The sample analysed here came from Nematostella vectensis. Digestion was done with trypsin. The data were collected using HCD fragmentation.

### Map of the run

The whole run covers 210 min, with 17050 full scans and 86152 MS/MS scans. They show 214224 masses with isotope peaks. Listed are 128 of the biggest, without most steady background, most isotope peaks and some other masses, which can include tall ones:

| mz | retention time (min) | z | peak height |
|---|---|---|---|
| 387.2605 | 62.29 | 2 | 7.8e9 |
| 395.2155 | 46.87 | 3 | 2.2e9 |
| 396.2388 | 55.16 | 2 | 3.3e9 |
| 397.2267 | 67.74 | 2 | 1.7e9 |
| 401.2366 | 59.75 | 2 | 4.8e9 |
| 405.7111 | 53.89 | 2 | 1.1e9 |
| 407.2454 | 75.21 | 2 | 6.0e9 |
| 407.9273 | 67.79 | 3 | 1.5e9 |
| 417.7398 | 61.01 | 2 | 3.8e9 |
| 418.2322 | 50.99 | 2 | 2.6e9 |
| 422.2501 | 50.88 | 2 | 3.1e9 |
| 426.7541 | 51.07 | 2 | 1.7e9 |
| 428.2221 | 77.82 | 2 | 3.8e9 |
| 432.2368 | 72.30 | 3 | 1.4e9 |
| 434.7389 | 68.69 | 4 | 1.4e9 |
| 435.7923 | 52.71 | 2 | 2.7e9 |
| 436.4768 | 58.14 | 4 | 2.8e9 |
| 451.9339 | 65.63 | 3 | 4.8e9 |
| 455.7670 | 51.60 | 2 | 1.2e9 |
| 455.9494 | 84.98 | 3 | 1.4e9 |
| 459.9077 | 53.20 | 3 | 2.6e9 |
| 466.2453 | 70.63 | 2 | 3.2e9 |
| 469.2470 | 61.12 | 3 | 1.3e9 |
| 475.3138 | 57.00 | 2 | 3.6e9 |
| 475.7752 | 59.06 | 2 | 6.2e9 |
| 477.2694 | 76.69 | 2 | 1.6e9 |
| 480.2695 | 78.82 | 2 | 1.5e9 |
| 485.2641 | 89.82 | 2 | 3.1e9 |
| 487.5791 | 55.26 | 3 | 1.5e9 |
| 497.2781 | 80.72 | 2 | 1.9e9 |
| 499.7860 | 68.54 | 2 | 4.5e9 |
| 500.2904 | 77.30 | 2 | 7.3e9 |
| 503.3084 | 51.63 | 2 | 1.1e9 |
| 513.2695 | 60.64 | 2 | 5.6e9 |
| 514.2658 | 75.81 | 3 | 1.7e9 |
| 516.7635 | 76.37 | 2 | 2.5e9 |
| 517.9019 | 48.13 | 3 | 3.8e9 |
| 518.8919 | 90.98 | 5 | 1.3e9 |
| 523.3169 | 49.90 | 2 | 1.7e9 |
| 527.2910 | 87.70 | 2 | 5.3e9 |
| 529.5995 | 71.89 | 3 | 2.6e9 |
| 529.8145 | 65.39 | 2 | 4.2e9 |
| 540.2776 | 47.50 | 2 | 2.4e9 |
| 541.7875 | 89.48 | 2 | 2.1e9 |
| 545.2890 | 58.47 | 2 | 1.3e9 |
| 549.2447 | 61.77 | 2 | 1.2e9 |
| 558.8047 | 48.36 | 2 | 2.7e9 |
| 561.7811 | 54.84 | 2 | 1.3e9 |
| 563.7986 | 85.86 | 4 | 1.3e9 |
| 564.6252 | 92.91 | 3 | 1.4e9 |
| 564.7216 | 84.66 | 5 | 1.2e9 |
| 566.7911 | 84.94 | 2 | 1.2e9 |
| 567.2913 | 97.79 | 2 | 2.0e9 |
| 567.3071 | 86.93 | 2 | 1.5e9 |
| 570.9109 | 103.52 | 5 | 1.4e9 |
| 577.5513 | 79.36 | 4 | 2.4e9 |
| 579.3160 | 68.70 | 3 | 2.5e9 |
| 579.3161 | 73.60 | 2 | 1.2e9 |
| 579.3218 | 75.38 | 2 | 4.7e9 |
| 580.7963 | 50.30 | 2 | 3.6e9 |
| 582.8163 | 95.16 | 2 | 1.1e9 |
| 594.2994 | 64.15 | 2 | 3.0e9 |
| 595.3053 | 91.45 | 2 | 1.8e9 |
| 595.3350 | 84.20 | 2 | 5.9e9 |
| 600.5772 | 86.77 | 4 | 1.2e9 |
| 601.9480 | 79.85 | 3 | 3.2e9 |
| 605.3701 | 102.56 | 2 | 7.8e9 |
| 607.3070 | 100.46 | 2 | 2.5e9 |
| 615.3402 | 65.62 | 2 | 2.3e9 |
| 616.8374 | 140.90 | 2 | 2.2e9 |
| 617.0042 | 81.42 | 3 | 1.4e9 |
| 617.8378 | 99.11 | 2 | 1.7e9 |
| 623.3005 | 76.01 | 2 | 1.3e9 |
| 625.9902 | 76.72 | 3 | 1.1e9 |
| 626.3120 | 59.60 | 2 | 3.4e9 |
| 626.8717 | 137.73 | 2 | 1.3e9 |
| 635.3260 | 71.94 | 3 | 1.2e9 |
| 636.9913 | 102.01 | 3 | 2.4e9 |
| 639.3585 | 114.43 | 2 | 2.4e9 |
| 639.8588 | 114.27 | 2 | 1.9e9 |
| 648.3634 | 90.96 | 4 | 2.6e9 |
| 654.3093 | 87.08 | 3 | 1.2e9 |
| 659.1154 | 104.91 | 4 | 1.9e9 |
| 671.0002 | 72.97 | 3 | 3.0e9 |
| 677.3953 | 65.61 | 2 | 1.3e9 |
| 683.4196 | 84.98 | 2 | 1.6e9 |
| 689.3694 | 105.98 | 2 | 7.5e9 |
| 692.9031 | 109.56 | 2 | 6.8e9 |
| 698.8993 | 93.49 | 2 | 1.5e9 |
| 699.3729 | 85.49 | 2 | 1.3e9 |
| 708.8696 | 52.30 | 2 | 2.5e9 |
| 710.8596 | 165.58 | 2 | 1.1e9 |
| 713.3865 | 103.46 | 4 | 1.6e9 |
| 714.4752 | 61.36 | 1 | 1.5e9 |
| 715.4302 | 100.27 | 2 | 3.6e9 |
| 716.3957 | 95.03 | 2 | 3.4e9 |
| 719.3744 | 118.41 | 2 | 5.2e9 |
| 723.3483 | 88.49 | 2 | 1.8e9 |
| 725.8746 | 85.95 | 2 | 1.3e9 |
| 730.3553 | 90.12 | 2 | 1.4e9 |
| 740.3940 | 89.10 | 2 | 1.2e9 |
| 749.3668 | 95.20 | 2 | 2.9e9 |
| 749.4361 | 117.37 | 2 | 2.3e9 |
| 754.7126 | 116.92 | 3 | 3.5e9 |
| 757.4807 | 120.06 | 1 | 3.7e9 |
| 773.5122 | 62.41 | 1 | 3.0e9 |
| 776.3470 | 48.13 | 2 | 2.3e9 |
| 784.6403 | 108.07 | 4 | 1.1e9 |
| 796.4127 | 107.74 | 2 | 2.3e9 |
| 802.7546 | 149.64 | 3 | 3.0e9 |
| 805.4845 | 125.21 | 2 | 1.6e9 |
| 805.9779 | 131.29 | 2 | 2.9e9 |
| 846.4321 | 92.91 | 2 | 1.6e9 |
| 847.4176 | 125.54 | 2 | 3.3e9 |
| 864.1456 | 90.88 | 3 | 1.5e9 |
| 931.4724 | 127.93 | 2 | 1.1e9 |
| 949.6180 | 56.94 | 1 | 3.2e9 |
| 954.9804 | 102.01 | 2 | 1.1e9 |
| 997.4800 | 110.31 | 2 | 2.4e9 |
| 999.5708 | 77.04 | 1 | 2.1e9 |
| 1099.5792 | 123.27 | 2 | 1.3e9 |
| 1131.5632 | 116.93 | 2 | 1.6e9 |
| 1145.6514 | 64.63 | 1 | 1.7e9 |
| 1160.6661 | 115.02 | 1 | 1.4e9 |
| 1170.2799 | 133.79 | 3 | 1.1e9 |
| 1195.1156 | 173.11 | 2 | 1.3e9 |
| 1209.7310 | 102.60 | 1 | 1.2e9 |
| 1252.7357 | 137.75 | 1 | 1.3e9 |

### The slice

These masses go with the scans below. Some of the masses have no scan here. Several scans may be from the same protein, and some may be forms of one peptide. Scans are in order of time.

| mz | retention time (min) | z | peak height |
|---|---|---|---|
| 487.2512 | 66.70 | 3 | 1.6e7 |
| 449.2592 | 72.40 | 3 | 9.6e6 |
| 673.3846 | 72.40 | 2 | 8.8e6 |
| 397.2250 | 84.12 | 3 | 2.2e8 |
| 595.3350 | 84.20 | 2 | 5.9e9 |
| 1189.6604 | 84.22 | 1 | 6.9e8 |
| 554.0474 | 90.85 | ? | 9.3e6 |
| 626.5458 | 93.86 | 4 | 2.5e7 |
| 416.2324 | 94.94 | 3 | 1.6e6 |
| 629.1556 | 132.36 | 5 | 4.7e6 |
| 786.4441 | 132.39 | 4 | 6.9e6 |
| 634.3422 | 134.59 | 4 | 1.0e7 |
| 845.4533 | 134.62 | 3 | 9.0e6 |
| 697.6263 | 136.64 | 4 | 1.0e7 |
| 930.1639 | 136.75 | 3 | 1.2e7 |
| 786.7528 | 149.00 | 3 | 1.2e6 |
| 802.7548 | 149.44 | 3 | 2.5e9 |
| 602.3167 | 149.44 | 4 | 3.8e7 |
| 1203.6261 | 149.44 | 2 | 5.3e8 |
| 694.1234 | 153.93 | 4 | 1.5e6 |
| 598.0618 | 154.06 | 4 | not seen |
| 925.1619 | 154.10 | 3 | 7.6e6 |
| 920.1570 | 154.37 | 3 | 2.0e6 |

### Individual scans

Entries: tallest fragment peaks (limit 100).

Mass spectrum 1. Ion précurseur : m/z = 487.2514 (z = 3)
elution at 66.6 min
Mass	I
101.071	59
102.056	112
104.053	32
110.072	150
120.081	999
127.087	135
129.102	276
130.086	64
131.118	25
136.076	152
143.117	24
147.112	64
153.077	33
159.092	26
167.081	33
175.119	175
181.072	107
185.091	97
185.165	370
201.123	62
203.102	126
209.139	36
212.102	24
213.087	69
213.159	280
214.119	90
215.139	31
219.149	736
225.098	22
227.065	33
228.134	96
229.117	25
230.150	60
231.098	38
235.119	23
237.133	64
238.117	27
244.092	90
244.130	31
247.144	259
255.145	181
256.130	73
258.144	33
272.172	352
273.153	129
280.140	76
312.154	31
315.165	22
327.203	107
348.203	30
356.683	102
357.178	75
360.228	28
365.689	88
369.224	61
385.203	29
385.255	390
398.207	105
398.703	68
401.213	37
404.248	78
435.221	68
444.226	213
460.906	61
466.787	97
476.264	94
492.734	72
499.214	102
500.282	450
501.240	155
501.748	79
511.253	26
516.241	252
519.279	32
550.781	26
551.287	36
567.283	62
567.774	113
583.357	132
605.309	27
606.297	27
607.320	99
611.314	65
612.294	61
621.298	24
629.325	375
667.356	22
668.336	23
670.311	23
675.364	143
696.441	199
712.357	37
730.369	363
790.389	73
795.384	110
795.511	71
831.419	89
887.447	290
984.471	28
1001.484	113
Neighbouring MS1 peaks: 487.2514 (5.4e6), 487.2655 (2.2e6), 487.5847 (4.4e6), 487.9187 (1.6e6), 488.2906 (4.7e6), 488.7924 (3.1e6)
Proposed peptides:
  (carb)-TKQDLTTEDIPR | 55%
  TK(carb)QDLTTEDIPR | 35%
Peak annotations (first sequence):
y1: 175.12
y2: 272.17
y3: 385.26
y4: 500.28
b2: 273.15
b3: 401.21
b4: 516.24
b5: 629.33
b5^2: 315.17
b6: 730.37
b6^2: 365.69
b7: 831.42
b2-H2O: 255.15
b2-NH3: 256.13
b4-NH3: 499.21
b5-H2O: 611.31
b5-NH3: 612.29
b6-H2O: 712.36
b6-H2O^2: 356.68
b6-NH3^2: 357.18
imm(Q): 101.07
imm(E): 102.06

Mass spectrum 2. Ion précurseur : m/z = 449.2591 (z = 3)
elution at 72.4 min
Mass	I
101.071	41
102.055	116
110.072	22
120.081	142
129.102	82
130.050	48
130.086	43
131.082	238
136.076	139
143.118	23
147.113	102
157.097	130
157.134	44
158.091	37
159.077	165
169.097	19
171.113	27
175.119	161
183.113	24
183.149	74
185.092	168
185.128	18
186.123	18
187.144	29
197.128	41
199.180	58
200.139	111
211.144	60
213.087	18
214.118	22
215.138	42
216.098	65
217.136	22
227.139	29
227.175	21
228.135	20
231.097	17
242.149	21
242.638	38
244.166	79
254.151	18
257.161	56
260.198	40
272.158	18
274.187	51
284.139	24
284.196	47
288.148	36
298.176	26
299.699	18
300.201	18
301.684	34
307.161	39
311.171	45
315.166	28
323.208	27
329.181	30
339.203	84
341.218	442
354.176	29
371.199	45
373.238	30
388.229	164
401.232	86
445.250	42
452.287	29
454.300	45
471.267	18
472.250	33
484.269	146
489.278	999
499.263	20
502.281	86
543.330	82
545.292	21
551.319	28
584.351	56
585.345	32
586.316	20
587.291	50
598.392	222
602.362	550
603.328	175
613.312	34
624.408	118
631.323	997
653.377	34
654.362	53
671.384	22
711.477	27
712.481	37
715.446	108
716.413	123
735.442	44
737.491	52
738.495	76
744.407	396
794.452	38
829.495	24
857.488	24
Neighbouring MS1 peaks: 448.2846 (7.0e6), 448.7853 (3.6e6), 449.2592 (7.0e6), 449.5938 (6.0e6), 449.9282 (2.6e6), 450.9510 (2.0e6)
Proposed peptides:
  RMITEIITNVR | 99%
Peak annotations:
y1: 175.12
y2: 274.19
y3: 388.23
y4: 489.28
y5: 602.36
y5^2: 301.68
y6: 715.45
b2: 288.15
b3: 401.23
b4: 502.28
b5: 631.32
b6: 744.41
b7: 857.49
y1-NH3: 158.09
y2-NH3: 257.16
y3-NH3: 371.20
y4-H2O: 471.27
y4-NH3: 472.25
y5-H2O: 584.35
b4-H2O: 484.27
b4-H2O^2: 242.64
b5-H2O: 613.31
b5-H2O^2: 307.16
a3: 373.24
a5: 603.33
a6: 716.41
a7: 829.50
int(NV-CO): 186.12
int(IT-CO): 187.14
int(IT-H2O): 197.13
int(II-CO): 199.18
int(TE-H2O): 213.09
int(NV): 214.12
int(IT): 215.14
int(TN): 216.10
int(II): 227.18
int(TE): 231.10
int(ITN-H2O): 311.17
int(TNV): 315.17
int(ITN): 329.18
imm(E): 102.06

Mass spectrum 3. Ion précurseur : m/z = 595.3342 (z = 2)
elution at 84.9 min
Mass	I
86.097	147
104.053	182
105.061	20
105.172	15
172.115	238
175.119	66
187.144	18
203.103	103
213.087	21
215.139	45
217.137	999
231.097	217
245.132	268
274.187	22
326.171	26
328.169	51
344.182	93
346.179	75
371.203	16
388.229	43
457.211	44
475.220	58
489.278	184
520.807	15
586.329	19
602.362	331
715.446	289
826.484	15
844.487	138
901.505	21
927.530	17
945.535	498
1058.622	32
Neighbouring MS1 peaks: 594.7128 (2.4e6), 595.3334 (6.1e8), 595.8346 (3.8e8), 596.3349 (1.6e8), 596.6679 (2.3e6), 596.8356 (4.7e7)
Relative to scan 2, the neutral mass is about 156.10 Da lighter. Recurring here: that scan's y1, y2, y3, y4, y5 and y6. Shifted by that mass: scan 2's b3 to 245.13 (b2 here), b4 to 346.18 (b3 here), b5 to 475.22 (b4 here).
Proposed peptides:
  MITEIITNVR | 99%
Peak annotations:
y1: 175.12
y2: 274.19
y3: 388.23
y4: 489.28
y5: 602.36
y6: 715.45
y7: 844.49
y8: 945.54
y9: 1058.62
b2: 245.13
b3: 346.18
b4: 475.22
y3-NH3: 371.20
y7-H2O: 826.48
y8-H2O: 927.53
y9-H2O^2: 520.81
b3-H2O: 328.17
b4-H2O: 457.21
a2: 217.14
parent-H2O^2: 586.33
int(IT-CO): 187.14
int(TE-CO): 203.10
int(TE-H2O): 213.09
int(IT): 215.14
int(TE): 231.10
int(ITE-H2O): 326.17
int(ITE): 344.18
imm(L/I): 86.10
imm(M): 104.05

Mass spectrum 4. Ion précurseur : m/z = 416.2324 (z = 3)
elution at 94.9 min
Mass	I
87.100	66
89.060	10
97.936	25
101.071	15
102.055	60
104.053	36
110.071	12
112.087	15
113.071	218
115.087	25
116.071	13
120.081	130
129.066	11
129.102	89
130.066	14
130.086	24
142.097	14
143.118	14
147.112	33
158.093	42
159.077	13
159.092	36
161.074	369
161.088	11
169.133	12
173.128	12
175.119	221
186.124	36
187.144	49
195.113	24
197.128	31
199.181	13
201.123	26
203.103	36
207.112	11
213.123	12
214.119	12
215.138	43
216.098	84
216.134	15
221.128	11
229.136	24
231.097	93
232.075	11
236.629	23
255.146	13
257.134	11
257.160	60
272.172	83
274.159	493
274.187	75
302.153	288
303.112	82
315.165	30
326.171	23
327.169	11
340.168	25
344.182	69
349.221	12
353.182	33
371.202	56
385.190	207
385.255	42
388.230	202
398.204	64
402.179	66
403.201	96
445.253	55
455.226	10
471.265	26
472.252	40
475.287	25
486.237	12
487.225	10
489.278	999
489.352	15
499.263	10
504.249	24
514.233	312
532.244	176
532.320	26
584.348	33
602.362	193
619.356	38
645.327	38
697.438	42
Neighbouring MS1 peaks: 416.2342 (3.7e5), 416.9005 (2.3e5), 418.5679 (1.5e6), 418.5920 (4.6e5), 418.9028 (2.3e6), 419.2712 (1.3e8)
Relative to scan 3, the neutral mass is about 57.02 Da heavier. Recurring here: scan 3's y1, y2, y3, y4 and y5. Shifted by that mass: that scan's b2 to 302.15, b3 to 403.20, b4 to 532.24.
Proposed peptides:
  (cam)-MITEIITNVR | 70%
  other | 30%
Peak annotations:
y1: 175.12
y2: 274.19
y3: 388.23
y4: 489.28
y5: 602.36
b2: 302.15
b3: 403.20
b4: 532.24
b5: 645.33
y1-NH3: 158.09
y2-NH3: 257.16
y3-NH3: 371.20
y4-H2O: 471.27
y4-NH3: 472.25
y4-NH3^2: 236.63
y5-H2O: 584.35
y6-H2O: 697.44
y6-H2O^2: 349.22
b3-H2O: 385.19
b4-H2O: 514.23
a1: 161.07
a2: 274.16
a4: 504.25
int(NV-CO): 186.12
int(IT-CO): 187.14
int(IT-H2O): 197.13
int(TE-CO): 203.10
int(NV): 214.12
int(IT): 215.14
int(TN): 216.10
int(TE): 231.10
int(TNV): 315.17
int(ITE-H2O): 326.17
int(ITE): 344.18
imm(E): 102.06
imm(M): 104.05
imm(R-NH3): 112.09

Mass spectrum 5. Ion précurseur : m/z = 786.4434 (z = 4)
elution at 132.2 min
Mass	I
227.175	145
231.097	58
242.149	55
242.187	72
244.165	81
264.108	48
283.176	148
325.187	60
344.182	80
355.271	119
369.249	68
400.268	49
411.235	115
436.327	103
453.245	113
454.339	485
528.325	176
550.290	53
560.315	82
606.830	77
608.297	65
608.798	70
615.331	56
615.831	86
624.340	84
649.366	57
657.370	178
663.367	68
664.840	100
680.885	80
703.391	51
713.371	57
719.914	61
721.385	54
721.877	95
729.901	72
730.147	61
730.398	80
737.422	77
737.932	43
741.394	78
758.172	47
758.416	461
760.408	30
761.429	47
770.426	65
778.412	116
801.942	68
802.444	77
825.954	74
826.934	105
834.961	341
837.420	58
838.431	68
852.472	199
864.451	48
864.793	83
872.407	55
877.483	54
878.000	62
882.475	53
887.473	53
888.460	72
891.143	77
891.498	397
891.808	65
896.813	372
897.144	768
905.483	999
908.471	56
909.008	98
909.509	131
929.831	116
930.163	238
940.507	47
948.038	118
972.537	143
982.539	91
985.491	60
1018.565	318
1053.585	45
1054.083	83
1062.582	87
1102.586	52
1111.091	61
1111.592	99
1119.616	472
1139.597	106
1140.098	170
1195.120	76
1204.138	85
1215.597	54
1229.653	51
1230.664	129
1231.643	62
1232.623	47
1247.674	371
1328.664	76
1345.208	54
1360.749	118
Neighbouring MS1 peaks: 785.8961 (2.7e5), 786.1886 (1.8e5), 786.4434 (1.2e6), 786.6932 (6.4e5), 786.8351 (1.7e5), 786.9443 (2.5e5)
Proposed peptides:
  LLKVPK(cm)QGPC(cam)FLTELIQTIFTEQRPK | 35%
  other | 65%
Peak annotations:
y2: 244.17
y3: 400.27
y4: 528.33
y5: 657.37
y6: 758.42
y7: 905.48
y7^2: 453.25
y8: 1018.57
y9: 1119.62
y9^2: 560.32
y10: 1247.67
y10^2: 624.34
y11: 1360.75
y11^2: 680.89
y12^2: 737.42
y13^2: 801.94
y14^2: 852.47
y15^2: 909.01
y16^2: 982.54
y18^2: 1111.09
y19^2: 1139.60
y21^3: 864.79
y22^2: 1345.21
y22^3: 897.14
y23^3: 930.16
y24^4: 729.90
y25^4: 758.17
b2: 227.18
b3: 355.27
b4: 454.34
b6^2: 369.25
y6-NH3: 741.39
y7-H2O: 887.47
y7-NH3: 888.46
y9-NH3: 1102.59
y10-H2O: 1229.65
y10-NH3: 1230.66
y10-H2O^2: 615.33
y10-NH3^2: 615.83
y20-NH3^2: 1195.12
b4-H2O: 436.33
b14-NH3^2: 826.93
b18-H2O^2: 1054.08
int(TE): 231.10
int(IQ): 242.15
int(LK): 242.19
int(LTE): 344.18
y24^4 M+1: 730.15
y24^4 M+2: 730.40
y13^2 M+1: 802.44
y15^2 M+1: 909.51
y18^2 M+1: 1111.59
y19^2 M+1: 1140.10

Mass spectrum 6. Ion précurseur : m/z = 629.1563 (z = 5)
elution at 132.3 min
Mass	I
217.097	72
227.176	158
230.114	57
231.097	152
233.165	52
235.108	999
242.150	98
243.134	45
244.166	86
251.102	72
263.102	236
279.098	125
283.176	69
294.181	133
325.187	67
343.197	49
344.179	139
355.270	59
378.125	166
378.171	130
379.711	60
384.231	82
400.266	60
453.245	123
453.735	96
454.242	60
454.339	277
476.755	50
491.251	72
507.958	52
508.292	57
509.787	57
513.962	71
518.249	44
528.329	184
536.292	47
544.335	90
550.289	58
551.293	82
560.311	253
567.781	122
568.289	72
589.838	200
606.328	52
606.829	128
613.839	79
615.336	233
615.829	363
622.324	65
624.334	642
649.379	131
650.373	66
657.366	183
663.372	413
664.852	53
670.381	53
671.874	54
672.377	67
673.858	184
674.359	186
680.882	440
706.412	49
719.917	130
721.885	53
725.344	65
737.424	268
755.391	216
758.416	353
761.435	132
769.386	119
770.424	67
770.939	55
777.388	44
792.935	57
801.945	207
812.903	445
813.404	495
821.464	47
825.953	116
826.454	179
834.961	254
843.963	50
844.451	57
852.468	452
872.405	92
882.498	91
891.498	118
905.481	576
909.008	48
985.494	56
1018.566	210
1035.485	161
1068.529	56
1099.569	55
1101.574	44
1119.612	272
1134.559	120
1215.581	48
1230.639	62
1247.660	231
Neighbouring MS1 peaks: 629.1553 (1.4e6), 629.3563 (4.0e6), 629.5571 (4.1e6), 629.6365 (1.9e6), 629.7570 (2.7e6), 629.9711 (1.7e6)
Proposed peptides:
  LLKVPK(cam)QGPC(cam)FLTELIQTIFTEQRPK | 70%
  other | 30%
Peak annotations:
y2: 244.17
y3: 400.27
y4: 528.33
y5: 657.37
y6: 758.42
y6^2: 379.71
y7: 905.48
y7^2: 453.25
y8: 1018.57
y8^2: 509.79
y9: 1119.61
y9^2: 560.31
y10^2: 624.33
y11^2: 680.88
y12^2: 737.42
y13^2: 801.95
y14^2: 852.47
y15^2: 909.01
b2: 227.18
b3: 355.27
b4: 454.34
b10^2: 589.84
b11^2: 663.37
b12^2: 719.92
b13^3: 513.96
b14^2: 834.96
b15^2: 891.50
y10-NH3: 1230.64
y10-H2O^2: 615.34
y10-NH3^2: 615.83
y11-H2O^2: 671.87
y13-H2O^2: 792.94
y14-NH3^2: 843.96
b13-H2O^2: 761.44
b14-H2O^2: 825.95
b14-NH3^2: 826.45
b15-H2O^2: 882.50
int(QT): 230.11
int(TE): 231.10
int(IQ): 242.15
int(EL): 243.13
int(PK(cam)): 283.18
int(IQT-H2O): 325.19
int(IQT): 343.20
int(LTE): 344.18
int(FLTE): 491.25
int(PK(cam)QGPC(cam)): 725.34
y11-H2O^2 M+1: 672.38

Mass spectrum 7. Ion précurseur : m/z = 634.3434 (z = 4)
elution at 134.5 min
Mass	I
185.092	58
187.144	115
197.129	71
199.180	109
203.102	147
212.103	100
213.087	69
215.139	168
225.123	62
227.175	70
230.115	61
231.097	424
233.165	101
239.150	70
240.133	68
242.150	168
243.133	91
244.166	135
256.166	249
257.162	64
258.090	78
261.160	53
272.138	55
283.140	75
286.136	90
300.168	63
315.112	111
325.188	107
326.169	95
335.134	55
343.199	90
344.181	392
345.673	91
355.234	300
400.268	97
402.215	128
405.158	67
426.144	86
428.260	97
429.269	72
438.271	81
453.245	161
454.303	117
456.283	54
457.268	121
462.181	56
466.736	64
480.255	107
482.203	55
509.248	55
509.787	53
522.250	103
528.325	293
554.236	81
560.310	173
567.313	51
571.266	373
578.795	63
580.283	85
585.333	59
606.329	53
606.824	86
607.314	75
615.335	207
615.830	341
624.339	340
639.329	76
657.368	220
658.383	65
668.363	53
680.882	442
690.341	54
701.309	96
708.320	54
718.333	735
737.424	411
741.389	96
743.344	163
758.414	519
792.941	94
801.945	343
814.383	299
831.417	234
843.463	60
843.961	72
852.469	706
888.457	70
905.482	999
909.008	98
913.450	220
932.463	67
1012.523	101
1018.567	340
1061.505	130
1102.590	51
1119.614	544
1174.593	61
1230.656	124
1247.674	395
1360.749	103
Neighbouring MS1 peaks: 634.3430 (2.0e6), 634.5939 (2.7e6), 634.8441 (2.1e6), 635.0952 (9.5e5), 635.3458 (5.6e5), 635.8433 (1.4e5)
Proposed peptides:
  KQGPC(cam)FLTELIQTIFTEQRPK | 99%
Peak annotations:
y2: 244.17
y3: 400.27
y4: 528.33
y5: 657.37
y6: 758.41
y7: 905.48
y7^2: 453.25
y8: 1018.57
y8^2: 509.79
y9: 1119.61
y9^2: 560.31
y10: 1247.67
y10^2: 624.34
y11: 1360.75
y11^2: 680.88
y12^2: 737.42
y13^2: 801.95
y14^2: 852.47
y15^2: 909.01
b2: 257.16
b5: 571.27
b5^2: 286.14
b6: 718.33
b7: 831.42
b8: 932.46
b8^2: 466.74
b9: 1061.51
b10: 1174.59
y6-NH3: 741.39
y7-NH3: 888.46
y9-NH3: 1102.59
y10-NH3: 1230.66
y10-H2O^2: 615.34
y10-NH3^2: 615.83
y13-H2O^2: 792.94
y14-H2O^2: 843.46
y14-NH3^2: 843.96
b2-H2O: 239.15
b2-NH3: 240.13
b5-NH3: 554.24
b6-NH3: 701.31
b7-NH3: 814.38
b9-H2O^2: 522.25
b10-H2O^2: 578.80
a6: 690.34
int(LT-CO): 187.14
int(LT-H2O): 197.13
int(LI-CO): 199.18
int(TE-CO): 203.10
int(QT-H2O): 212.10
int(TE-H2O): 213.09
int(LT): 215.14
int(EL-H2O): 225.12
int(LI): 227.18
int(QT): 230.12
int(TE): 231.10
int(FL-CO): 233.17
int(IQ): 242.15
int(EL): 243.13
int(PC(cam)): 258.09
int(FL): 261.16
int(QGP): 283.14
int(GPC(cam)): 315.11
int(IQT-H2O): 325.19
int(LTE-H2O): 326.17
int(IQT): 343.20
int(LTE): 344.18
int(LIQ): 355.23
int(PC(cam)F): 405.16
int(LIQT): 456.28
int(LTEL): 457.27
int(GPC(cam)F): 462.18

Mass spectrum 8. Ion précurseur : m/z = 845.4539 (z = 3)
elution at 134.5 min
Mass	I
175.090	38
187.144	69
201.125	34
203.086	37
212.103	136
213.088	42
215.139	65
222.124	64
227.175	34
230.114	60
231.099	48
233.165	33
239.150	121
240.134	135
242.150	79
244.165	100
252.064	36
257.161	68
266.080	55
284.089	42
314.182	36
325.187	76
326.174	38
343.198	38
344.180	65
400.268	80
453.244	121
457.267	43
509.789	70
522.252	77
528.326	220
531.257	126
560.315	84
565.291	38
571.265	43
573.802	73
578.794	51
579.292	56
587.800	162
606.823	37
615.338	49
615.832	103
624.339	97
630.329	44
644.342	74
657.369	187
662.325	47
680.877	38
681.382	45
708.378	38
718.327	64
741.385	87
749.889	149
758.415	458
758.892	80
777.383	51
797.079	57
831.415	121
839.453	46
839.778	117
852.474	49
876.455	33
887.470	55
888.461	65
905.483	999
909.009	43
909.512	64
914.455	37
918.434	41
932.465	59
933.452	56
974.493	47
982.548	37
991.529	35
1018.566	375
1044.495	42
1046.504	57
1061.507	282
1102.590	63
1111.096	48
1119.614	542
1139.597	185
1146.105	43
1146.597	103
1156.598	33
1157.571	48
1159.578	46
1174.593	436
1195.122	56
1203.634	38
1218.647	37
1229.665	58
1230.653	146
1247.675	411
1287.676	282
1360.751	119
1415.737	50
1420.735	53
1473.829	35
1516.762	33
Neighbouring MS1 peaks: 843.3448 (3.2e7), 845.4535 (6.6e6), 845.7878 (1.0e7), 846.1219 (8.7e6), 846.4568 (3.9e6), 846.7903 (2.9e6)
The same neutral mass as scan 7, in a different charge state and at about the same time. The peaks in common include that scan's y9, y9^2, y10, y10^2, y11, y11^2, y14^2 and y15^2.
Proposed peptides:
  KQGPC(cam)FLTELIQTIFTEQRPK | 99%
Peak annotations:
y2: 244.17
y3: 400.27
y4: 528.33
y5: 657.37
y6: 758.42
y7: 905.48
y7^2: 453.24
y8: 1018.57
y8^2: 509.79
y9: 1119.61
y9^2: 560.32
y10: 1247.68
y10^2: 624.34
y11: 1360.75
y11^2: 680.88
y12: 1473.83
y14^2: 852.47
y15^2: 909.01
y16^2: 982.55
y18^2: 1111.10
y19^2: 1139.60
y20^2: 1203.63
b2: 257.16
b3: 314.18
b5: 571.27
b6: 718.33
b7: 831.42
b8: 932.47
b9: 1061.51
b9^2: 531.26
b10: 1174.59
b10^2: 587.80
b11: 1287.68
b11^2: 644.34
b12: 1415.74
b12^2: 708.38
b13^2: 758.89
b19^2: 1146.11
y6-NH3: 741.39
y7-H2O: 887.47
y7-NH3: 888.46
y9-NH3: 1102.59
y10-H2O: 1229.67
y10-NH3: 1230.65
y10-H2O^2: 615.34
y10-NH3^2: 615.83
y20-NH3^2: 1195.12
b2-H2O: 239.15
b2-NH3: 240.13
b8-H2O: 914.46
b9-H2O^2: 522.25
b10-NH3: 1157.57
b10-H2O^2: 578.79
b10-NH3^2: 579.29
b13-H2O^2: 749.89
a10: 1146.60
parent-H2O^3: 839.45
parent-NH3^3: 839.78
int(LT-CO): 187.14
int(QT-H2O): 212.10
int(TE-H2O): 213.09
int(LT): 215.14
int(LI): 227.18
int(QT): 230.11
int(TE): 231.10
int(IQ): 242.15
int(IQT-H2O): 325.19
int(IQT): 343.20
int(LTE): 344.18
int(LTEL): 457.27
y11^2 M+1: 681.38
y15^2 M+1: 909.51

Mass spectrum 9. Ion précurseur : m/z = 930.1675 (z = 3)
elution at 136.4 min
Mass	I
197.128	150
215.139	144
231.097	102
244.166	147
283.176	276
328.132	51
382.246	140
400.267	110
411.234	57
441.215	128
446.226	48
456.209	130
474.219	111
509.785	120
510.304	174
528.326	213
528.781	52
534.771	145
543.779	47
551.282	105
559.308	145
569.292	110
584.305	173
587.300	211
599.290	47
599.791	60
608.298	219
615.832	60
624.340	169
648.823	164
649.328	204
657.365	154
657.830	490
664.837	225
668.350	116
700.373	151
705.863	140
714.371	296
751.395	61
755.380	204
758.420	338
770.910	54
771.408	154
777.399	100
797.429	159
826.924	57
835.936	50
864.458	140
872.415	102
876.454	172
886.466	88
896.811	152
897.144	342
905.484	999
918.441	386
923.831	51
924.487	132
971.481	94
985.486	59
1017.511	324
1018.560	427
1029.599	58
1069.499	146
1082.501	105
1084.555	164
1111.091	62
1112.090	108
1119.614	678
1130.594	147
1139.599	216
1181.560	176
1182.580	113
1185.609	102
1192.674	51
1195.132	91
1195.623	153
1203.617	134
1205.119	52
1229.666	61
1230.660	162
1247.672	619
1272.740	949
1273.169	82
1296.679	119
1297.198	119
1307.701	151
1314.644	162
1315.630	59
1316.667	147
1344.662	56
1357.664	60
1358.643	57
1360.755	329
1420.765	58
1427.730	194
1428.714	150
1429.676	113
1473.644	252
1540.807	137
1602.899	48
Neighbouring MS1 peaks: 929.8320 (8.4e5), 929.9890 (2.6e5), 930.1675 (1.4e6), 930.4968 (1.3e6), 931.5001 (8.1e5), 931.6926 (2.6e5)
Relative to scan 7, this peptide measures about 254.14 Da heavier. Recurring here: that scan's y6, y7, y8, y8^2, y9, y10, y10^2 and y11. Shifted by that mass: scan 7's b9 to 1315.63 (b11 here), b10 to 1428.71 (b12 here).
Proposed peptides:
  VPK(cm)QGPC(cam)FLTELIQTIFTEQRPK | 75%
  other | 25%
Peak annotations:
y2: 244.17
y3: 400.27
y4: 528.33
y5: 657.37
y6: 758.42
y7: 905.48
y8: 1018.56
y8^2: 509.79
y9: 1119.61
y10: 1247.67
y10^2: 624.34
y11: 1360.76
y13: 1602.90
y18^2: 1111.09
y19^2: 1139.60
y20^2: 1203.62
y21^2: 1296.68
y22^3: 897.14
b2: 197.13
b11: 1315.63
b12: 1428.71
b13^2: 771.41
b20^2: 1195.13
b21^2: 1273.17
y10-H2O: 1229.67
y10-NH3: 1230.66
y10-NH3^2: 615.83
y19-H2O^2: 1130.59
b5-NH3: 551.28
b9-NH3^2: 534.77
b11-H2O^2: 649.33
b12-H2O^2: 705.86
b14-NH3^2: 826.92
parent-NH3^3: 924.49
int(LT): 215.14
int(TE): 231.10

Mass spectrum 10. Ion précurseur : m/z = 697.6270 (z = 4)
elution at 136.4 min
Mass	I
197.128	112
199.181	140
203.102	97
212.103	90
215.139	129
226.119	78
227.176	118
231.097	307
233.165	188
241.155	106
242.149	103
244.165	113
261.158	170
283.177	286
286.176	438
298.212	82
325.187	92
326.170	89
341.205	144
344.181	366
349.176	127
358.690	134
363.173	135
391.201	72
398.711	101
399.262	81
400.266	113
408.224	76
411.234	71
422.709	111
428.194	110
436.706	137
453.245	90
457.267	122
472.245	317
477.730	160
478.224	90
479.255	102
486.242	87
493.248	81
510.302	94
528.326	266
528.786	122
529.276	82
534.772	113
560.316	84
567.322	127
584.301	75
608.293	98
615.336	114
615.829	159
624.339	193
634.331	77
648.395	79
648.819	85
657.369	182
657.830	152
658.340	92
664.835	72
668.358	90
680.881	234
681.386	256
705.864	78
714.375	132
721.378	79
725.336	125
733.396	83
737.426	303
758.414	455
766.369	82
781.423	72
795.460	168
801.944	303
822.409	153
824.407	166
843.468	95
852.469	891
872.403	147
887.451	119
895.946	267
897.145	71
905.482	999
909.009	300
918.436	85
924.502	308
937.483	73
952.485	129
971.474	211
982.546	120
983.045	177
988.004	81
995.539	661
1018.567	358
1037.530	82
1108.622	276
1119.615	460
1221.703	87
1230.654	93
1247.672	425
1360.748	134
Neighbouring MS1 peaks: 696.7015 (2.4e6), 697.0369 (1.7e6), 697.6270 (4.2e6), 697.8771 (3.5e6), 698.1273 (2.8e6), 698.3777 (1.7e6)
Relative to scan 7, this peptide measures about 253.13 Da heavier. Shared peaks include that scan's y10, y10^2, y11, y11^2, y12^2, y13^2, y14^2 and y15^2. Shifted by that mass: scan 7's b2 to 510.30 (b4 here), b5 to 824.41 (b7 here), b6 to 971.47 (b8 here).
Proposed peptides:
  VPK(cam)QGPC(cam)FLTELIQTIFTEQRPK | 70%
  other | 30%
Peak annotations:
y2: 244.17
y3: 400.27
y4: 528.33
y5: 657.37
y6: 758.41
y7: 905.48
y7^2: 453.25
y8: 1018.57
y9: 1119.62
y9^2: 560.32
y10: 1247.67
y10^2: 624.34
y11: 1360.75
y11^2: 680.88
y12^2: 737.43
y13^2: 801.94
y14^2: 852.47
y15^2: 909.01
y16^2: 982.55
b2: 197.13
b4: 510.30
b5: 567.32
b7: 824.41
b8: 971.47
b8^2: 486.24
b11^2: 657.83
b12^2: 714.38
y10-NH3: 1230.65
y10-H2O^2: 615.34
y10-NH3^2: 615.83
y14-H2O^2: 843.47
b8-NH3^2: 477.73
b10-H2O^2: 584.30
b11-H2O^2: 648.82
b12-NH3^2: 705.86
int(LI-CO): 199.18
int(TE-CO): 203.10
int(LT): 215.14
int(LI): 227.18
int(TE): 231.10
int(FL-CO): 233.17
int(IQ): 242.15
int(FL): 261.16
int(PK(cam)): 283.18
int(LTE-H2O): 326.17
int(LTE): 344.18
int(PK(cam)Q): 411.23
int(LTEL): 457.27
int(PK(cam)QGPC(cam)): 725.34
y11^2 M+1: 681.39
y16^2 M+1: 983.05

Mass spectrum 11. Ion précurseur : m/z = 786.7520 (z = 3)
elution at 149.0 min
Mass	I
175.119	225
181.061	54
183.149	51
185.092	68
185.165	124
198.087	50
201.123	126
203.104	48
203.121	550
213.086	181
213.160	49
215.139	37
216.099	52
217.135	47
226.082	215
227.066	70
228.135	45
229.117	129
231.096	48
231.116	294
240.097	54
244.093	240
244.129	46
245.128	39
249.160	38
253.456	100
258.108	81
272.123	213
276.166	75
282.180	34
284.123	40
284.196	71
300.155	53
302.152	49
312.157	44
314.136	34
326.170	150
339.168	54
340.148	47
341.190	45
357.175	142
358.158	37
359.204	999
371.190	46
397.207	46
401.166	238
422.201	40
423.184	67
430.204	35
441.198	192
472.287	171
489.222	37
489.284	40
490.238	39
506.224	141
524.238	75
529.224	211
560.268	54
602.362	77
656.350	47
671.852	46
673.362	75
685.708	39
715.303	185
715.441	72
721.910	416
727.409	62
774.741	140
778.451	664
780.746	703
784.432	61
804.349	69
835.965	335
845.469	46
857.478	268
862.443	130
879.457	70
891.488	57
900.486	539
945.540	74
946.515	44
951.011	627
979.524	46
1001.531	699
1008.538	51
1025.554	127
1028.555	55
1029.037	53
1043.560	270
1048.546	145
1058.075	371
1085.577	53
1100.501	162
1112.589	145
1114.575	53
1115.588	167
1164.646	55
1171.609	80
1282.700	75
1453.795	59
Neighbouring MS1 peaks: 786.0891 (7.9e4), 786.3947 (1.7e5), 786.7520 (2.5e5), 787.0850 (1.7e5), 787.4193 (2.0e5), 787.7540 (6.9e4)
Compared with scan 2, this peptide measures about 1012.48 Da heavier. Shared peaks include that scan's y1, y5 and y6.
Proposed peptides:
  QDLTTEDIPRMITEIITNVR | 99%
Peak annotations:
y1: 175.12
y5: 602.36
y6: 715.44
y8: 945.54
y12^2: 721.91
y13^2: 778.45
y14^2: 835.97
y15^2: 900.49
y16^2: 951.01
y17^2: 1001.53
y18^2: 1058.08
y19^2: 1115.59
b2: 244.09
b3: 357.18
y15-H2O^2: 891.49
b2-H2O: 226.08
b2-NH3: 227.07
b3-H2O: 339.17
b3-NH3: 340.15
b4-NH3: 441.20
a2: 216.10
parent-H2O^3: 780.75
int(TT-H2O): 185.09
int(DL-CO): 201.12
int(TT): 203.10
int(TE-H2O): 213.09
int(LT): 215.14
int(DL): 229.12
int(TE): 231.10
int(DIP): 326.17
int(EDI): 358.16

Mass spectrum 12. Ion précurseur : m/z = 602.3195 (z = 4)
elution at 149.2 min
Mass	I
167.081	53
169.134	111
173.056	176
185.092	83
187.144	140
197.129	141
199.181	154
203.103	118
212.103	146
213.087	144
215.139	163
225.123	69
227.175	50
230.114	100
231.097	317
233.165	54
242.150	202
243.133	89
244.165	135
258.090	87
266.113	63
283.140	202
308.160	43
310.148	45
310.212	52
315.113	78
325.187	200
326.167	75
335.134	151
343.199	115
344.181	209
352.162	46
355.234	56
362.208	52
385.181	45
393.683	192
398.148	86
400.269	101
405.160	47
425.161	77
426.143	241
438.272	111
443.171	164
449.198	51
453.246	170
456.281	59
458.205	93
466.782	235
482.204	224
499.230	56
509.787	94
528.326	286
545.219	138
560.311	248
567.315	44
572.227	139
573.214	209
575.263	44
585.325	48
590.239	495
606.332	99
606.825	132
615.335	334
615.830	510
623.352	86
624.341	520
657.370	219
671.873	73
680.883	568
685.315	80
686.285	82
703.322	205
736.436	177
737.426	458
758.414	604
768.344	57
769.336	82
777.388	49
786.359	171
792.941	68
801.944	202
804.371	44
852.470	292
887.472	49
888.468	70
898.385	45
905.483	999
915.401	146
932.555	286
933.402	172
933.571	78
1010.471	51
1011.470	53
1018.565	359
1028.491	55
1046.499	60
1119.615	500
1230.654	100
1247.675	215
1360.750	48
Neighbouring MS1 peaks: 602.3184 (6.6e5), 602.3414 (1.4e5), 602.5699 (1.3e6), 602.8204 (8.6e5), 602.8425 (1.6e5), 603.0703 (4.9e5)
Relative to scan 8, this peptide measures about 128.09 Da lighter. The peaks in common include scan 8's y8^2, y9, y9^2, y10, y10^2, y11, y11^2 and y14^2. Shifted by that mass: that scan's b5 to 443.17 (b4 here), b6 to 590.24 (b5 here), b7 to 703.32 (b6 here), b8 to 804.37 (b7 here), b10 to 1046.50 (b9 here).
Proposed peptides:
  QGPC(cam)FLTELIQTIFTEQRPK | 99%
Peak annotations:
y2: 244.17
y3: 400.27
y4: 528.33
y5: 657.37
y6: 758.41
y7: 905.48
y7^2: 453.25
y8: 1018.57
y8^2: 509.79
y9: 1119.62
y9^2: 560.31
y10: 1247.68
y10^2: 624.34
y11: 1360.75
y11^2: 680.88
y12^2: 737.43
y13^2: 801.94
y14^2: 852.47
b3: 283.14
b4: 443.17
b5: 590.24
b6: 703.32
b7: 804.37
b9: 1046.50
y7-H2O: 887.47
y10-NH3: 1230.65
y10-H2O^2: 615.34
y10-NH3^2: 615.83
y11-H2O^2: 671.87
y13-H2O^2: 792.94
b3-NH3: 266.11
b4-H2O: 425.16
b4-NH3: 426.14
b5-H2O: 572.23
b5-NH3: 573.21
b6-H2O: 685.32
b7-H2O: 786.36
b8-H2O: 915.40
b9-H2O: 1028.49
int(LT-CO): 187.14
int(LT-H2O): 197.13
int(LI-CO): 199.18
int(TE-CO): 203.10
int(QT-H2O): 212.10
int(TE-H2O): 213.09
int(LT): 215.14
int(EL-H2O): 225.12
int(LI): 227.18
int(QT): 230.11
int(TE): 231.10
int(IQ): 242.15
int(EL): 243.13
int(PC(cam)): 258.09
int(GPC(cam)): 315.11
int(IQT-H2O): 325.19
int(IQT): 343.20
int(LTE): 344.18
int(LIQ): 355.23
int(FLT): 362.21
int(PC(cam)F): 405.16
int(LIQT): 456.28

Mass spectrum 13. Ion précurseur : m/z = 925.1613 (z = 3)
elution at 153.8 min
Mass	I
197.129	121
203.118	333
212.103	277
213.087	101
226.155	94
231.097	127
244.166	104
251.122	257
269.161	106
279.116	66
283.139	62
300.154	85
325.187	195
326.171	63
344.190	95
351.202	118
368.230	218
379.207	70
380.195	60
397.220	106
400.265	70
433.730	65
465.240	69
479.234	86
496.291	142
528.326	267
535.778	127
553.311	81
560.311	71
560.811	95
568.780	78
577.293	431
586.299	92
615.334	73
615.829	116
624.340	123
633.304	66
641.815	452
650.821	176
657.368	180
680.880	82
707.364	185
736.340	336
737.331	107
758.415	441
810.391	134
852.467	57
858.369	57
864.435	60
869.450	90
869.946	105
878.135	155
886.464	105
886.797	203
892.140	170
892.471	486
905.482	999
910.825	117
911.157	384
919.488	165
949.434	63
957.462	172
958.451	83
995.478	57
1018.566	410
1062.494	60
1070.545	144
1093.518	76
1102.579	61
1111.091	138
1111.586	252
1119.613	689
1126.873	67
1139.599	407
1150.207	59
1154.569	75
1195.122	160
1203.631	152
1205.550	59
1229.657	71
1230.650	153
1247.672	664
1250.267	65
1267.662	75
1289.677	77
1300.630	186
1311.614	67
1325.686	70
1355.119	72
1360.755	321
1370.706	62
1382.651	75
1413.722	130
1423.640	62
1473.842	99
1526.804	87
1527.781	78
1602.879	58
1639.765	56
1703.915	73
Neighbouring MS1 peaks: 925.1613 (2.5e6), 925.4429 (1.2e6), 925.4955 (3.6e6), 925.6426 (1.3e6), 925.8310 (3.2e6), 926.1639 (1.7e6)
Compared with scan 7, this peptide measures about 239.12 Da heavier. The peaks in common include scan 7's y8, y9, y9^2, y10, y10^2, y11, y11^2 and y14^2. Shifted by that mass, divided by the ion's charge: that scan's b2 to 496.29 (b4 here), b5 to 810.39 (b7 here), b6 to 957.46 (b8 here), b7 to 1070.55 (b9 here), b8^2 to 586.30 (b10^2 here).
Proposed peptides:
  (carb)-VPKQGPC(cam)FLTELIQTIFTEQRPK | 90%
Peak annotations:
y2: 244.17
y3: 400.27
y4: 528.33
y5: 657.37
y6: 758.42
y7: 905.48
y8: 1018.57
y9: 1119.61
y9^2: 560.31
y10: 1247.67
y10^2: 624.34
y11: 1360.76
y11^2: 680.88
y12: 1473.84
y13: 1602.88
y14: 1703.92
y14^2: 852.47
y18^2: 1111.09
y19^2: 1139.60
y20^2: 1203.63
y21^2: 1267.66
b3: 368.23
b4: 496.29
b5: 553.31
b7: 810.39
b8: 957.46
b8^2: 479.23
b9: 1070.55
b9^2: 535.78
b10^2: 586.30
b11: 1300.63
b11^2: 650.82
b12: 1413.72
b12^2: 707.36
b13: 1526.80
y2-H2O: 226.16
y9-NH3: 1102.58
y10-H2O: 1229.66
y10-NH3: 1230.65
y10-H2O^2: 615.33
y10-NH3^2: 615.83
y20-NH3^2: 1195.12
b3-NH3: 351.20
b10-NH3: 1154.57
b10-H2O^2: 577.29
b11-H2O^2: 641.82
b15-H2O^2: 869.45
b15-NH3^2: 869.95
parent-NH3^3: 919.49
int(TE-H2O): 213.09
int(TE): 231.10
int(QGP): 283.14
y9^2 M+1: 560.81
y18^2 M+1: 1111.59

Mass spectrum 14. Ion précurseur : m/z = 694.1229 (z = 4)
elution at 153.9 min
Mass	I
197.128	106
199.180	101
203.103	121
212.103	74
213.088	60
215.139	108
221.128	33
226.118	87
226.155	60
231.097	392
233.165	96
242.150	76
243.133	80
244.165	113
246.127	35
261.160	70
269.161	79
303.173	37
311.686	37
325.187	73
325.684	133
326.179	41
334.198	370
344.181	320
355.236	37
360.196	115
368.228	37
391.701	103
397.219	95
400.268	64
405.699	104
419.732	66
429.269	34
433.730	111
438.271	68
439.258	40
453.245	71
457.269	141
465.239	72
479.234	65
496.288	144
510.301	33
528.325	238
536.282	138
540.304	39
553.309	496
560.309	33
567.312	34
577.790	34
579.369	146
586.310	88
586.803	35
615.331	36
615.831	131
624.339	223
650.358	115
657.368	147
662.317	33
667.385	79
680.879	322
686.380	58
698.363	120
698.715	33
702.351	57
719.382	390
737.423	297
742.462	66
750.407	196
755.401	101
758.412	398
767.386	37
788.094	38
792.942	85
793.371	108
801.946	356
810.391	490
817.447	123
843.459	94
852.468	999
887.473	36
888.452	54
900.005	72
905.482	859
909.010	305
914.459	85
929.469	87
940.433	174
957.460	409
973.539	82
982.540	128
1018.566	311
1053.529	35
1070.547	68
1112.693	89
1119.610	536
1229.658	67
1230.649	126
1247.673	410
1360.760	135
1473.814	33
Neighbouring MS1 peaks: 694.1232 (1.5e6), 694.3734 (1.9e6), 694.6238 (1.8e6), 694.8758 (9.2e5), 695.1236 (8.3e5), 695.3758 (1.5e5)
The same neutral mass as scan 13, in a different charge state and at about the same time. Shared peaks include scan 13's y8, y9, y9^2, y10, y10^2, y11, y11^2 and y14^2.
Proposed peptides:
  (carb)-VPKQGPC(cam)FLTELIQTIFTEQRPK | 90%
Peak annotations:
y2: 244.17
y3: 400.27
y4: 528.33
y5: 657.37
y6: 758.41
y7: 905.48
y7^2: 453.25
y8: 1018.57
y9: 1119.61
y9^2: 560.31
y10: 1247.67
y10^2: 624.34
y11: 1360.76
y11^2: 680.88
y12^2: 737.42
y13^2: 801.95
y14^2: 852.47
y15^2: 909.01
y16^2: 982.54
b3: 368.23
b4: 496.29
b5: 553.31
b6: 650.36
b6^2: 325.68
b7: 810.39
b7^2: 405.70
b8: 957.46
b8^2: 479.23
b9: 1070.55
y2-H2O: 226.16
y7-H2O: 887.47
y7-NH3: 888.45
y10-H2O: 1229.66
y10-NH3: 1230.65
y10-H2O^2: 615.33
y10-NH3^2: 615.83
y13-H2O^2: 792.94
y14-H2O^2: 843.46
y15-H2O^2: 900.01
y16-H2O^2: 973.54
b5-NH3: 536.28
b7-NH3: 793.37
b8-NH3: 940.43
b10-NH3^2: 577.79
b12-H2O^2: 698.36
a8: 929.47
int(LT-H2O): 197.13
int(TE-CO): 203.10
int(TE-H2O): 213.09
int(LT): 215.14
int(TE): 231.10
int(FL-CO): 233.17
int(IQ): 242.15
int(EL): 243.13
int(FL): 261.16
int(LTE): 344.18
int(LIQ): 355.24

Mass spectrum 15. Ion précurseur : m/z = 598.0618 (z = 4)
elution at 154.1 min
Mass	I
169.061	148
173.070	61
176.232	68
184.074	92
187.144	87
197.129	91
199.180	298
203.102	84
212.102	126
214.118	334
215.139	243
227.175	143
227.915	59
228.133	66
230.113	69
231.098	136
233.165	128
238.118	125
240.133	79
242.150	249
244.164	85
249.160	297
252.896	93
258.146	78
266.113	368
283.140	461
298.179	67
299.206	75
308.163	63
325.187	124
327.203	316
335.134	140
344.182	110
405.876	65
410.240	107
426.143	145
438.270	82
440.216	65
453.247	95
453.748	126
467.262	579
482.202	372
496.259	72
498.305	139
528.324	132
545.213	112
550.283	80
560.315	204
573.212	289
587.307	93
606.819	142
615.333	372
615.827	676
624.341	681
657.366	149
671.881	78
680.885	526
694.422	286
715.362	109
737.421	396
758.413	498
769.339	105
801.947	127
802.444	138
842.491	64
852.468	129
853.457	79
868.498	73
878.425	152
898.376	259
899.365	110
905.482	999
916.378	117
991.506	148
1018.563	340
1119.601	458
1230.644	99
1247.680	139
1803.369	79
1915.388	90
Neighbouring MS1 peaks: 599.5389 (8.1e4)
Compared with scan 12, this peptide measures about 17.03 Da lighter. Shared peaks include scan 12's y9, y9^2, y10, y10^2, y11^2, y12^2, y13^2 and y14^2. Moved by the same mass: that scan's b3 to 266.11, b4 to 426.14, b5 to 573.21.
Proposed peptides:
  (pyro)-QGPC(cam)FLTELIQTIFTEQRPK | 99%
Peak annotations:
y2: 244.16
y4: 528.32
y5: 657.37
y6: 758.41
y7: 905.48
y7^2: 453.25
y8: 1018.56
y9: 1119.60
y9^2: 560.32
y10: 1247.68
y10^2: 624.34
y11^2: 680.89
y12^2: 737.42
y13^2: 801.95
y14^2: 852.47
b2: 169.06
b3: 266.11
b4: 426.14
b5: 573.21
b8: 916.38
y10-NH3: 1230.64
y10-H2O^2: 615.33
y10-NH3^2: 615.83
y11-H2O^2: 671.88
b7-H2O: 769.34
b8-H2O: 898.38
b8-NH3: 899.37
a3: 238.12
a5: 545.21
int(LT-CO): 187.14
int(LT-H2O): 197.13
int(LI-CO): 199.18
int(TE-CO): 203.10
int(QT-H2O): 212.10
int(LT): 215.14
int(LI): 227.18
int(QT): 230.11
int(TE): 231.10
int(IQ): 242.15
int(LTE): 344.18
y13^2 M+1: 802.44

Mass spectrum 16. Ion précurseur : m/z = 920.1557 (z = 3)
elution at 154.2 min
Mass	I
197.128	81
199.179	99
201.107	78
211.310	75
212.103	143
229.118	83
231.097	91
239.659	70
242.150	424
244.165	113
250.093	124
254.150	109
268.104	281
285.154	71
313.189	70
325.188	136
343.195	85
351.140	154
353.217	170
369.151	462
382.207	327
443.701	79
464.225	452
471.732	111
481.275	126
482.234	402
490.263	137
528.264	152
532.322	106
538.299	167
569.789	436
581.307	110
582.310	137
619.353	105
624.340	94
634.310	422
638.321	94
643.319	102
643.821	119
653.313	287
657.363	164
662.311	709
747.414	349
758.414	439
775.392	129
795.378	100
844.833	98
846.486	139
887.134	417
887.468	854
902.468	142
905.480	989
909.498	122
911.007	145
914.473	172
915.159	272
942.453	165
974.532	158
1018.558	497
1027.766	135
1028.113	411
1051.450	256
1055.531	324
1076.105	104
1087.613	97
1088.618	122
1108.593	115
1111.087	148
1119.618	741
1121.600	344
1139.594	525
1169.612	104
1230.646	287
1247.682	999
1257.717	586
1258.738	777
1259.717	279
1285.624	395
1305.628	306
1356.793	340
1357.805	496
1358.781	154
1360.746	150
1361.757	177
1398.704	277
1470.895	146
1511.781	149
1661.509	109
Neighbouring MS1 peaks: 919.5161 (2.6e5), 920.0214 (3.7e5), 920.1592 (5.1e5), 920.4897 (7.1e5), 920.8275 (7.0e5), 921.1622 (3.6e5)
Compared with scan 13, the neutral mass is about 15.02 Da lighter. The peaks in common include that scan's y7, y8, y9, y10, y10^2, y11, y18^2 and y19^2. Shifted by that mass: scan 13's b3 to 353.22, b4 to 481.28, b5 to 538.30, b7 to 795.38, b8 to 942.45.
Proposed peptides:
  (fo)-VPKQGPC(cam)FLTELIQTIFTEQRPK | 65%
  other | 35%
Peak annotations:
y2: 244.17
y5: 657.36
y6: 758.41
y7: 905.48
y8: 1018.56
y9: 1119.62
y10: 1247.68
y10^2: 624.34
y11: 1360.75
y18^2: 1111.09
y19^2: 1139.59
b3: 353.22
b4: 481.28
b5: 538.30
b7: 795.38
b8: 942.45
b8^2: 471.73
b9: 1055.53
b9^2: 528.26
b11: 1285.62
b11^2: 643.32
b12: 1398.70
b13: 1511.78
y7-H2O: 887.47
y10-NH3: 1230.65
b10-H2O^2: 569.79
b11-H2O^2: 634.31
a2: 197.13
parent-NH3^3: 914.47
int(TE): 231.10
int(IQ): 242.15
int(IQT-H2O): 325.19
int(IQT): 343.20
int(QTIF): 490.26
b11^2 M+1: 643.82
y11 M+1: 1361.76

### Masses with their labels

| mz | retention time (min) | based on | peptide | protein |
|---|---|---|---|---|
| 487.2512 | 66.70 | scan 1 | (carb)-TKQDLTTEDIPR (site uncertain) | Vitellogenin (A7S177) |
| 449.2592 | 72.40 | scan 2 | RMITEIITNVR | Vitellogenin (A7S177) |
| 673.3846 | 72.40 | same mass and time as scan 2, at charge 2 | RMITEIITNVR | Vitellogenin (A7S177) |
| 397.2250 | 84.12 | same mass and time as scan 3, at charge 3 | MITEIITNVR | Vitellogenin (A7S177) |
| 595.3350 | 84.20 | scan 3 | MITEIITNVR | Vitellogenin (A7S177) |
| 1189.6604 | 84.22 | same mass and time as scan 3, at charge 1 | MITEIITNVR | Vitellogenin (A7S177) |
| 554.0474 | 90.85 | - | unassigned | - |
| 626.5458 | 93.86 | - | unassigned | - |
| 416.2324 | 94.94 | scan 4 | (cam)-MITEIITNVR (uncertain) | Vitellogenin (A7S177), if the peptide is right |
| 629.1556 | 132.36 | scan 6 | LLKVPK(cam)QGPC(cam)FLTELIQTIFTEQRPK (uncertain) | Vitellogenin (A7S177), if the peptide is right |
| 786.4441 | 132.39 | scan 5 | LLKVPK(cm)QGPC(cam)FLTELIQTIFTEQRPK (only a guess) | Vitellogenin (A7S177), if the peptide is right |
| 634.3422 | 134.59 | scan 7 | KQGPC(cam)FLTELIQTIFTEQRPK | Vitellogenin (A7S177) |
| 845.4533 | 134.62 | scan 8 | KQGPC(cam)FLTELIQTIFTEQRPK | Vitellogenin (A7S177) |
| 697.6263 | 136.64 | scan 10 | VPK(cam)QGPC(cam)FLTELIQTIFTEQRPK (uncertain) | Vitellogenin (A7S177), if the peptide is right |
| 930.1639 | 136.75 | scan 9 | VPK(cm)QGPC(cam)FLTELIQTIFTEQRPK (uncertain) | Vitellogenin (A7S177), if the peptide is right |
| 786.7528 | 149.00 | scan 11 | QDLTTEDIPRMITEIITNVR | Vitellogenin (A7S177) |
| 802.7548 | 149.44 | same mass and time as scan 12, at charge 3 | QGPC(cam)FLTELIQTIFTEQRPK | Vitellogenin (A7S177) |
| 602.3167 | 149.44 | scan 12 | QGPC(cam)FLTELIQTIFTEQRPK | Vitellogenin (A7S177) |
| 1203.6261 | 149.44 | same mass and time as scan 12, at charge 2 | QGPC(cam)FLTELIQTIFTEQRPK | Vitellogenin (A7S177) |
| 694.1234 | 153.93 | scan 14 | (carb)-VPKQGPC(cam)FLTELIQTIFTEQRPK | Vitellogenin (A7S177) |
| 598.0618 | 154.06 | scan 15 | (pyro)-QGPC(cam)FLTELIQTIFTEQRPK | Vitellogenin (A7S177) |
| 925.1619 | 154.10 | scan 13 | (carb)-VPKQGPC(cam)FLTELIQTIFTEQRPK | Vitellogenin (A7S177) |
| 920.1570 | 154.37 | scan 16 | (fo)-VPKQGPC(cam)FLTELIQTIFTEQRPK (uncertain) | Vitellogenin (A7S177), if the peptide is right |

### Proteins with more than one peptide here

- Scans 1, 2, 3, 7, 8, 11, 12, 13, 14 and 15: 7 peptides of Vitellogenin (NEMVEDRAFT_v1g205229, A7S177). These scans cover residues 392-413 and 417-439 of its 1488 residues. Scans 4, 5, 6, 9, 10 and 16 may belong here too.